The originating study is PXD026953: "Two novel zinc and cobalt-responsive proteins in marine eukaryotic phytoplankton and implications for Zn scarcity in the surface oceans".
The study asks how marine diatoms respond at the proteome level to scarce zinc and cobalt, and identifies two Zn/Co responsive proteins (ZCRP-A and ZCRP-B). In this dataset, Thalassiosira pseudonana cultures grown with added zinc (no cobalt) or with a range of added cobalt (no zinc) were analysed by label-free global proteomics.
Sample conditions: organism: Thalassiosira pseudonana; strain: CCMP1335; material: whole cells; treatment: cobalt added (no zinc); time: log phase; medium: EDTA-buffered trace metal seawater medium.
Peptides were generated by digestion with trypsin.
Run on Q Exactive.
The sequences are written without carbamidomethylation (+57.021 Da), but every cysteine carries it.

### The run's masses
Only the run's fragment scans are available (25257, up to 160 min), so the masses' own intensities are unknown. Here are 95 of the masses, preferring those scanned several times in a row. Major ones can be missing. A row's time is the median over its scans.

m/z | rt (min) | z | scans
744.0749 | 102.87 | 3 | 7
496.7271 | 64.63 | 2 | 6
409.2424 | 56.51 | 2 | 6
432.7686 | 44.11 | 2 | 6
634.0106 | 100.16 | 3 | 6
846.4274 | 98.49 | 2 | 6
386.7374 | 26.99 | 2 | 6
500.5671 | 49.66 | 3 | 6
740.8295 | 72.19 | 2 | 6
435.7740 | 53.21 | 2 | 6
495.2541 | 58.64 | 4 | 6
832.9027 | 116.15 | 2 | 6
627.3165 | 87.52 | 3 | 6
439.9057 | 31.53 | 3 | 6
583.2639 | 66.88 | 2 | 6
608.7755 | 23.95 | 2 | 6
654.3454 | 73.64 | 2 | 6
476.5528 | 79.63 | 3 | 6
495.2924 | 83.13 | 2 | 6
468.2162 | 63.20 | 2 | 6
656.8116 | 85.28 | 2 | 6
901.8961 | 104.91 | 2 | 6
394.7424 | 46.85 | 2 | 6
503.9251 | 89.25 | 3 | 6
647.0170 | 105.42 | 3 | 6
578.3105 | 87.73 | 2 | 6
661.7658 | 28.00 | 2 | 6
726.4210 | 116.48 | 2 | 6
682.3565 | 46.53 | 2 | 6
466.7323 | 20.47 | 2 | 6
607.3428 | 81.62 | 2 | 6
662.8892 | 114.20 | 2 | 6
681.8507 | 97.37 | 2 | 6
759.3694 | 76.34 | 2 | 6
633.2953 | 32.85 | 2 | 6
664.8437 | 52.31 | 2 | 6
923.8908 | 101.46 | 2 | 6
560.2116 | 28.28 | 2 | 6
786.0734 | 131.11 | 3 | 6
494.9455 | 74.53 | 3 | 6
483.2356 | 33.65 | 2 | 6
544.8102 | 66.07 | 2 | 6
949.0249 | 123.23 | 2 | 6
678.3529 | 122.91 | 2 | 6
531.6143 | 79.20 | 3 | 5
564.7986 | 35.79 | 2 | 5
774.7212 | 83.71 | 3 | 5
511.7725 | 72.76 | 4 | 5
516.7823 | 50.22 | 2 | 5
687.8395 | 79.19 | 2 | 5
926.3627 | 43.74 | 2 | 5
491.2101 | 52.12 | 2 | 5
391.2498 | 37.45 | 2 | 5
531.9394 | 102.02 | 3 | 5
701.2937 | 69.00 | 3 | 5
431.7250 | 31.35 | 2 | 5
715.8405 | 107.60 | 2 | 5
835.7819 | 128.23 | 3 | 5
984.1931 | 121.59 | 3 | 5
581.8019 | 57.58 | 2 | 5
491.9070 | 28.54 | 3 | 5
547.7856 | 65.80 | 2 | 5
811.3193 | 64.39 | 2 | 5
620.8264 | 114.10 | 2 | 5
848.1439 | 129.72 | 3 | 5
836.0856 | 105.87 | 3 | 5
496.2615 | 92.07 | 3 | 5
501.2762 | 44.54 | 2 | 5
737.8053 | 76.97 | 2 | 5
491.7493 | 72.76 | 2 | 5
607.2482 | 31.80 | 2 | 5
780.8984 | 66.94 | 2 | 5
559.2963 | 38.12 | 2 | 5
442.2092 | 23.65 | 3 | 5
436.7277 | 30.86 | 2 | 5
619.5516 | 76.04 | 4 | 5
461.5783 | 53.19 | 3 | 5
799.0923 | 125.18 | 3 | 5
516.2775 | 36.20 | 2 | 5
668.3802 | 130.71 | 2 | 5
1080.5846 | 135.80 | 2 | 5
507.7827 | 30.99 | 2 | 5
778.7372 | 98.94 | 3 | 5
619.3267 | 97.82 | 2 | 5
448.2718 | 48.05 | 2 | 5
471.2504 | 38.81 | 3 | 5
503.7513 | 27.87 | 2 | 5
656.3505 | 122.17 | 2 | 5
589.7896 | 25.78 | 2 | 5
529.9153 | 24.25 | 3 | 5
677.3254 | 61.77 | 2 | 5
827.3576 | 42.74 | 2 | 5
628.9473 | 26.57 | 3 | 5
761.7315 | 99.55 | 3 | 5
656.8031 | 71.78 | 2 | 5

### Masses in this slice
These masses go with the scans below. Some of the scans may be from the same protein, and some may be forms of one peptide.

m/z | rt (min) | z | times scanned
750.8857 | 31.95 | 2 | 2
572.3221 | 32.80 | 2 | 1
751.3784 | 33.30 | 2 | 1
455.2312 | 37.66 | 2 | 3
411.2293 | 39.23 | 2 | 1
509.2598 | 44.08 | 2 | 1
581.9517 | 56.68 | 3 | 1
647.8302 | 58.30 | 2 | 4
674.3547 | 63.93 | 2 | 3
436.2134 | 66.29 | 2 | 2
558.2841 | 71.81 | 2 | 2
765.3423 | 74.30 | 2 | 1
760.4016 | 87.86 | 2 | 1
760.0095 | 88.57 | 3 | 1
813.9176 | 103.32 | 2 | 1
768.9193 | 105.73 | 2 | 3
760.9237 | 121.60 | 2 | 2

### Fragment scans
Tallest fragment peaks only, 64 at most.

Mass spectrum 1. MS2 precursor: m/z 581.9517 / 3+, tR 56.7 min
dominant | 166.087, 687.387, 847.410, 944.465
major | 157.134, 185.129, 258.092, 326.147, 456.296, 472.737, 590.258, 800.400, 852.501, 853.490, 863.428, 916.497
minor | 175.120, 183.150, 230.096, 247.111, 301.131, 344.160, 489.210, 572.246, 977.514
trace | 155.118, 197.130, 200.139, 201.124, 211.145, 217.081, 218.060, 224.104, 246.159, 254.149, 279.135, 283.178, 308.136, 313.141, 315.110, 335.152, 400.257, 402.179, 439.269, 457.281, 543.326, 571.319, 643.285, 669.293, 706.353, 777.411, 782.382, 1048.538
Top hit: TSHYTPIPCGSSPLAR 0.99
Ions assigned: y1 = 175.120, y2 = 246.159, y4 = 456.296, y5 = 543.326, y7 = 687.387, y8 = 847.410, y9 = 944.465, y9++ = 472.737, b3 = 326.147, b4 = 489.210, b5 = 590.258, b6++ = 344.160, b7 = 800.400, y4-NH3 = 439.269, b3-H2O = 308.136, b5-H2O = 572.246, b6-H2O = 669.293, b6-H2O++ = 335.152, b7-H2O = 782.382, internal LA-CO = 157.134, internal PI-CO = 183.150, internal LA = 185.129, internal PI = 211.145, internal CG = 218.060, internal PC-CO = 230.096, internal PC = 258.092, internal HY = 301.131, internal HYT = 402.179

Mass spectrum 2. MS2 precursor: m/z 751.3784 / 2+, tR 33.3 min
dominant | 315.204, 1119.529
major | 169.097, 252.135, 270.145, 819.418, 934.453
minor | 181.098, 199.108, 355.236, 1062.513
Top hit: APTLGGAN[+0.9840]GGSTTTPAK 0.90
Ions assigned: y3 = 315.204, y9 = 819.418, y10 = 934.453, y12 = 1062.513, y13 = 1119.529, b2 = 169.097, b3 = 270.145, b3-H2O = 252.135, internal PT-H2O = 181.098, internal PT = 199.108

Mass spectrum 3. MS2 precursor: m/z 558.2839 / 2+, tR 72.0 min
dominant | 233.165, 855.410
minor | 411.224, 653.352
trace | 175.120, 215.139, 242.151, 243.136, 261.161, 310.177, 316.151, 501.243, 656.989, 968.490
Top hit: FLSDLETYK 0.99
Ions assigned: y2 = 310.177, y3 = 411.224, y5 = 653.352, y7 = 855.410, y8 = 968.490, b2 = 261.161, a2 = 233.165, internal LE-CO = 215.139, internal LE = 243.136, internal LSD = 316.151

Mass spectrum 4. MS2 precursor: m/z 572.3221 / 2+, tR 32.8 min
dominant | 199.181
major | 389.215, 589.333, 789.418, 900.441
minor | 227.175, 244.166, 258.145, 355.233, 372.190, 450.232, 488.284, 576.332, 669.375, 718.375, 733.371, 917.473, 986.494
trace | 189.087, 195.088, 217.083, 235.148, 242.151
Top hit: ILQAETVNQK 0.99
Ions assigned: y3 = 389.215, y4 = 488.284, y5 = 589.333, y6 = 718.375, y7 = 789.418, y8 = 917.473, b2 = 227.175, b3 = 355.233, y2-NH3 = 258.145, y3-NH3 = 372.190, y8-NH3 = 900.441, y8-H2O++ = 450.232, a2 = 199.181, internal LQ = 242.151

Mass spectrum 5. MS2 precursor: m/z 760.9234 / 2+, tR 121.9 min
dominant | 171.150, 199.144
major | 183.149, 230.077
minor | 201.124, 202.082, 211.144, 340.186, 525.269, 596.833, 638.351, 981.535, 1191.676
Top hit: VVMPLETLLTNYK 0.90
Ions assigned: y4 = 525.269, y5 = 638.351, y8 = 981.535, y10 = 1191.676, b2 = 199.144, a2 = 171.150, internal PL-CO = 183.149, internal PL = 211.144, internal PLE = 340.186

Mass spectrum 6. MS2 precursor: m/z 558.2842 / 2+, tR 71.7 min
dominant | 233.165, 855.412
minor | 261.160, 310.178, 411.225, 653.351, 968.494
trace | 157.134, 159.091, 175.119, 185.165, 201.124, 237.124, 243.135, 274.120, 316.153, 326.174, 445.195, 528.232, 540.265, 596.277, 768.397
The same precursor as scan 3 and at about the same time. Recurring here: scan 3's b2, y2, y3, y5, y7 and y8.
Top hit: FLSDLETYK 0.99
Ions assigned: y2 = 310.178, y3 = 411.225, y4 = 540.265, y5 = 653.351, y7 = 855.412, y8 = 968.494, b2 = 261.160, a2 = 233.165, internal LS = 201.124, internal LE = 243.135, internal LSD = 316.153, internal SDLE = 445.195

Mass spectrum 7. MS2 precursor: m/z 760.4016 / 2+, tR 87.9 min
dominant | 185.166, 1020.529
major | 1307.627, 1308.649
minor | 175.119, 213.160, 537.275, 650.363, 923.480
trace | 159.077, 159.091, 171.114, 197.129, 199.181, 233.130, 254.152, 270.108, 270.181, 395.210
Top hit: VIGTEPSWIAAYGR 0.99
Ions assigned: y1 = 175.119, y3 = 395.210, y5 = 537.275, y6 = 650.363, y8 = 923.480, y9 = 1020.529, y12 = 1307.627, b2 = 213.160, b3 = 270.181, a2 = 185.166, internal GT = 159.077, internal IG = 171.114, imm(W) = 159.091

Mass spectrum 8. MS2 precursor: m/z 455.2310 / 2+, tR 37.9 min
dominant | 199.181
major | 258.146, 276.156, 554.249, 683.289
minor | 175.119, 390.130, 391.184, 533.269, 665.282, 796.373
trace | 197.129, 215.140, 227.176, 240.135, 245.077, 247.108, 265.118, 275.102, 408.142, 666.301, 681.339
Top hit: LIEYDEK 0.95
Ions assigned: y2 = 276.156, y3 = 391.184, y4 = 554.249, y5 = 683.289, y6 = 796.373, b2 = 227.176, y2-H2O = 258.146, y5-H2O = 665.282, a2 = 199.181, internal DE = 245.077, internal EYD-H2O = 390.130, internal EYD = 408.142

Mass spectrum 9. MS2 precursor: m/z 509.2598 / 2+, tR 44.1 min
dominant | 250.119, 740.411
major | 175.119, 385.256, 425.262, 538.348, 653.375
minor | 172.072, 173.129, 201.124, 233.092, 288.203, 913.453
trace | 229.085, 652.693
Top hit: NYSDLHIR 0.99
Ions assigned: y1 = 175.119, y2 = 288.203, y3 = 425.262, y4 = 538.348, y5 = 653.375, y6 = 740.411, a2 = 250.119

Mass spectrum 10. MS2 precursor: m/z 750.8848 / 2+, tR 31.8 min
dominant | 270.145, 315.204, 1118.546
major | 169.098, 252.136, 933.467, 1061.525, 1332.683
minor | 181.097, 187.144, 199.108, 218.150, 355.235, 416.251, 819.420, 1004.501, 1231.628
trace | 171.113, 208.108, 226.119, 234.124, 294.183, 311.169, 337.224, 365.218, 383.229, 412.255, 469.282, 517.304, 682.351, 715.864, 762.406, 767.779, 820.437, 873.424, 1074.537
Relative to scan 2, the neutral mass is about 0.99 Da lighter. Shared peaks include that scan's b2, b3, y3 and y9. Shifted by that mass: that scan's y10 to 933.467, y12 to 1061.525, y13 to 1118.546.
Top hit: APTLGGANGGSTTTPAK 0.99
Ions assigned: y2 = 218.150, y3 = 315.204, y4 = 416.251, y5 = 517.304, y8 = 762.406, y9 = 819.420, y10 = 933.467, y11 = 1004.501, y12 = 1061.525, y13 = 1118.546, y14 = 1231.628, y15 = 1332.683, b2 = 169.098, b3 = 270.145, b4 = 383.229, b8 = 682.351, b3-H2O = 252.136, b4-H2O = 365.218, a4 = 355.235, internal LG = 171.113, internal PT-H2O = 181.097, internal PT = 199.108

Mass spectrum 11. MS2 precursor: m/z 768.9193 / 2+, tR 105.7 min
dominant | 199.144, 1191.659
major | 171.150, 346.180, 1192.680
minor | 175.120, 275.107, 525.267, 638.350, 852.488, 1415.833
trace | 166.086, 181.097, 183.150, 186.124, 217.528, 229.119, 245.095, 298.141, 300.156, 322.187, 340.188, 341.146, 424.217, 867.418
Relative to scan 5, this peptide measures about 15.99 Da heavier. Recurring here: that scan's b2, y4, y5 and y10.
Top hit: VVM[+15.9949]PLETLLTNYK 0.99
Ions assigned: y3 = 424.217, y4 = 525.267, y5 = 638.350, y7 = 852.488, y10 = 1191.659, b2 = 199.144, b3 = 346.180, a2 = 171.150, internal M[+15.9949]P = 245.095, internal PLE = 340.188

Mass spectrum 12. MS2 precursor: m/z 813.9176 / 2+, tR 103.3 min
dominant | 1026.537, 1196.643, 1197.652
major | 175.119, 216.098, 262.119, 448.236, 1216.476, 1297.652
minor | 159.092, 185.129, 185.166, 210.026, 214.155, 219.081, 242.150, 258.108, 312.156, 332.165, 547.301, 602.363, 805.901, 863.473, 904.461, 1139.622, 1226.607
Top hit: TNSQGIYNFLNLSR 0.99
Ions assigned: y1 = 175.119, y5 = 602.363, y7 = 863.473, y8 = 1026.537, y9 = 1139.622, y10 = 1196.643, b2 = 216.098, internal NF = 262.119, y10 13C = 1197.652

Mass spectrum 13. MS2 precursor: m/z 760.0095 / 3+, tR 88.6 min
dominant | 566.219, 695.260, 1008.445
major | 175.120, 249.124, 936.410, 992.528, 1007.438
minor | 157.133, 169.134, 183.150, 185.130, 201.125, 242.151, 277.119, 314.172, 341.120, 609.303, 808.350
Top hit: EFVEENPDTPIAQLEACCR 0.90
Ions assigned: y1 = 175.120, y4 = 566.219, y5 = 695.260, y6 = 808.350, y7 = 936.410, y8 = 1007.438, y10++ = 609.303, b2 = 277.119, a2 = 249.124, internal IA-CO = 157.133, internal IA = 185.130, internal QL = 242.151, internal LEA = 314.172

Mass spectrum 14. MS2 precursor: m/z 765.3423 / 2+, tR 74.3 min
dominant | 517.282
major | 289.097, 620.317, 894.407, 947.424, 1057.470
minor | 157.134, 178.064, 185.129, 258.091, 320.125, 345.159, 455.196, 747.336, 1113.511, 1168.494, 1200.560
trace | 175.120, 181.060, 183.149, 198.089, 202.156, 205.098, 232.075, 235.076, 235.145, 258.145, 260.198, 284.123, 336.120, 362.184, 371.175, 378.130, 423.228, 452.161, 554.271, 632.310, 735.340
Top hit: LACQYFDDPCLK 0.99
Ions assigned: y2 = 260.198, y4 = 517.282, y5 = 632.310, y6 = 747.336, y7 = 894.407, y8 = 1057.470, b2 = 185.129, b3 = 345.159, y9-NH3 = 1168.494, a2 = 157.134, internal AC = 232.075, internal PC = 258.091, internal CQ = 289.097, internal PCL = 371.175, internal FDD = 378.130, internal CQY = 452.161

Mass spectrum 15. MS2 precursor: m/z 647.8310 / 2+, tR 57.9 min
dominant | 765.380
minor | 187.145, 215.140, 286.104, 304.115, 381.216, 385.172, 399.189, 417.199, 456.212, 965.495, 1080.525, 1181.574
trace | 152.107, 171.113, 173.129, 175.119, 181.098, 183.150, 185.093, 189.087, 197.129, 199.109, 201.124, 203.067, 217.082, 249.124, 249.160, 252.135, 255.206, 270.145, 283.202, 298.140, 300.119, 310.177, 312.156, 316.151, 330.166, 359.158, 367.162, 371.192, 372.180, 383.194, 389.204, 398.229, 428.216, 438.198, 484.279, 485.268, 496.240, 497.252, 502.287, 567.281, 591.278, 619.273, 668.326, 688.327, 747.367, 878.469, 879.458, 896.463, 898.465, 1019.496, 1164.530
Top hit: ITDSLPTADAYK 0.99
Ions assigned: y2 = 310.177, y3 = 381.216, y4 = 496.240, y5 = 567.281, y6 = 668.326, y7 = 765.380, y7++ = 383.194, y8 = 878.469, y9 = 965.495, y10 = 1080.525, y11 = 1181.574, b2 = 215.140, b3 = 330.166, b4 = 417.199, y7-H2O = 747.367, b2-H2O = 197.129, b3-H2O = 312.156, b4-H2O = 399.189, a2 = 187.145, a4 = 389.204, internal PT-CO = 171.113, internal SL-CO = 173.129, internal PT-H2O = 181.098, internal TD-CO = 189.087, internal PT = 199.109, internal SL = 201.124, internal DS = 203.067, internal TD = 217.082, internal PTA-H2O = 252.135, internal PTA = 270.145, internal TDS-H2O = 286.104, internal DSL-H2O = 298.140, internal TDS = 304.115, internal DSL = 316.151, internal TADA = 359.158, internal PTAD = 385.172, internal PTADA = 456.212, internal PTADAY = 619.273

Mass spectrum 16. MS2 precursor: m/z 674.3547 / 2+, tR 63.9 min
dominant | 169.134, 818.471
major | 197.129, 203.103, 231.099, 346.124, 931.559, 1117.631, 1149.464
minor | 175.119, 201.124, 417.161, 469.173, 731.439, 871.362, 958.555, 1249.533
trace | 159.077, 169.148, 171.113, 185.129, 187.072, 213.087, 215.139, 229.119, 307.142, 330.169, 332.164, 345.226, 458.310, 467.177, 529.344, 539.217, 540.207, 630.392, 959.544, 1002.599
Top hit: TEDALSTTAIAVR 0.90
Ions assigned: y1 = 175.119, y3 = 345.226, y4 = 458.310, y5 = 529.344, y6 = 630.392, y7 = 731.439, y8 = 818.471, y9 = 931.559, y10 = 1002.599, y11 = 1117.631, b2 = 231.099, b3 = 346.124, b4 = 417.161, b2-H2O = 213.087, a2 = 203.103, internal DA-CO = 159.077, internal AV = 171.113, internal AL = 185.129, internal DA = 187.072, internal LS = 201.124

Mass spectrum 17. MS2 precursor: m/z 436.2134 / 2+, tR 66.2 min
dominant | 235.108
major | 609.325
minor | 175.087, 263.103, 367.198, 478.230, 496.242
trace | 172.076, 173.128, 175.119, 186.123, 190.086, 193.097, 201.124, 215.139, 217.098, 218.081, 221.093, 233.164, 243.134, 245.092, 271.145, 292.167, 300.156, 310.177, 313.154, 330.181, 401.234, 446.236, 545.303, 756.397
Top hit: DFLEGYK 0.99
Ions assigned: y2 = 310.177, y3 = 367.198, y4 = 496.242, y5 = 609.325, y6 = 756.397, b2 = 263.103, y2-H2O = 292.167, y4-H2O = 478.230, b2-H2O = 245.092, a2 = 235.108, internal GY-CO = 193.097, internal LE-CO = 215.139, internal GY = 221.093, internal LE = 243.134, internal LEG = 300.156

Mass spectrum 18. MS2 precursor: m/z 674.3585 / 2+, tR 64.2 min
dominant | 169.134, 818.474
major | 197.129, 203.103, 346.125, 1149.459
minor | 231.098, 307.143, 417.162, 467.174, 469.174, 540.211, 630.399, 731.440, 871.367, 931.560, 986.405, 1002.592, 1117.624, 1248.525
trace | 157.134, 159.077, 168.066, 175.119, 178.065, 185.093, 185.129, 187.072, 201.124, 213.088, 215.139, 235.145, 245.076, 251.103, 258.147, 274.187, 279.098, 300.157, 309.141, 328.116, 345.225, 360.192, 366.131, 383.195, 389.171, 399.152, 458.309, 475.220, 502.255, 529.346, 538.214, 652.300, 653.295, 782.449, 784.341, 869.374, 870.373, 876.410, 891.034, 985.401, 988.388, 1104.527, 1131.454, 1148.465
The same precursor as scan 16 and at about the same time. Recurring here: that scan's y4, y5, y6, y7, y8, y9, y10 and y11.
Top hit: TEDALSTTAIAVR 0.99
Ions assigned: y1 = 175.119, y2 = 274.187, y3 = 345.225, y4 = 458.309, y5 = 529.346, y6 = 630.399, y7 = 731.440, y8 = 818.474, y9 = 931.560, y10 = 1002.592, y11 = 1117.624, b2 = 231.098, b3 = 346.125, b4 = 417.162, b2-H2O = 213.088, b3-H2O = 328.116, b4-H2O = 399.152, a2 = 203.103, internal AL-CO = 157.134, internal DA-CO = 159.077, internal AL = 185.129, internal DA = 187.072, internal LS = 201.124, internal ED = 245.076, internal DAL = 300.157

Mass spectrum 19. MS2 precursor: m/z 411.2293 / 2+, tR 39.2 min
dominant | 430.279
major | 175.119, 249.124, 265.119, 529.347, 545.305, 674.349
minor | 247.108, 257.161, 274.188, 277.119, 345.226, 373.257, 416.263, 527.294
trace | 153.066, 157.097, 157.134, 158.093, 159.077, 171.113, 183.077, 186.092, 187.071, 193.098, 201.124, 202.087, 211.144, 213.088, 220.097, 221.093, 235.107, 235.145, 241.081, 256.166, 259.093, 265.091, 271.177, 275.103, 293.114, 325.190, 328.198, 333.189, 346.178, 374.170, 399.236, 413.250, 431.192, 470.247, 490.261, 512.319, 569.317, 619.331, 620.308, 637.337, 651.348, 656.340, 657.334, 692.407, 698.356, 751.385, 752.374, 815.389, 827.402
Top hit: EYVGVVR 0.99
Ions assigned: y1 = 175.119, y2 = 274.188, y3 = 373.257, y4 = 430.279, y5 = 529.347, y6 = 692.407, b2 = 293.114, y1-NH3 = 158.093, y2-NH3 = 257.161, y4-NH3 = 413.250, y5-NH3 = 512.319, b2-H2O = 275.103, b3-H2O = 374.170, b4-H2O = 431.192, a2 = 265.119, internal VG = 157.097, internal VGV = 256.166

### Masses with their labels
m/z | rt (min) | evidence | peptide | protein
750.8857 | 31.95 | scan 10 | APTLGGANGGSTTTPAK | Uncharacterized protein (B8C572)
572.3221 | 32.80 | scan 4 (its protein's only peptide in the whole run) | ILQAETVNQK | Uncharacterized protein (B8BSY8) (rests on one peptide)
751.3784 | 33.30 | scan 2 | APTLGGAN[+0.9840]GGSTTTPAK | Uncharacterized protein (B8C572)
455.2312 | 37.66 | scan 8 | LIEYDEK | Uncharacterized protein (B8C572)
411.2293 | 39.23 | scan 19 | EYVGVVR | Uncharacterized protein (B8C572)
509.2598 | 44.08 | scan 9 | NYSDLHIR | Uncharacterized protein (B8C572)
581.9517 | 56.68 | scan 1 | TSHYTPIPCGSSPLAR | Uncharacterized protein (B8C572)
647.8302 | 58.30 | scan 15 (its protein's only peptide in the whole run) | ITDSLPTADAYK | V-atpase subunit (B8CFI9) (rests on one peptide)
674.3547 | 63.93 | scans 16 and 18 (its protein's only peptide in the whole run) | TEDALSTTAIAVR | N-acetyltransferase domain-containing protein (B8BSQ4) (rests on one peptide)
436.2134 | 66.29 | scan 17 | DFLEGYK | Uncharacterized protein (B8C572)
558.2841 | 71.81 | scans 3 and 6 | FLSDLETYK | rps20
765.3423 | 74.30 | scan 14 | LACQYFDDPCLK | SD-repeat containing protein B domain-containing protein (B8CGM4)
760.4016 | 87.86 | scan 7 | VIGTEPSWIAAYGR | Uncharacterized protein (B8CCK3)
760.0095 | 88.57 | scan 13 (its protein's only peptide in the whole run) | EFVEENPDTPIAQLEACCR | 60S acidic ribosomal protein P0 (B8CG46) (rests on one peptide)
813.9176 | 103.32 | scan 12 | TNSQGIYNFLNLSR | SD-repeat containing protein B domain-containing protein (B8CGM4)
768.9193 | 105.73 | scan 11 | VVM[+15.9949]PLETLLTNYK | Uncharacterized protein (B8C572)
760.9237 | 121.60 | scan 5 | VVMPLETLLTNYK | Uncharacterized protein (B8C572)

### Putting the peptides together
- Scans 1, 2, 5, 8, 9, 10, 11, 17 and 19: 7 peptides of Uncharacterized protein (THAPSDRAFT_508, B8C572, Thalassiosira pseudonana). These scans cover residues 22-45, 116-122, 168-174, 249-261, 375-381 and 389-405 of its 458 residues.
- Scans 12 and 14: 2 peptides of SD-repeat containing protein B domain-containing protein (THAPSDRAFT_25897, B8CGM4, Thalassiosira pseudonana). These scans cover residues 587-600 and 946-957 of its 1687 residues.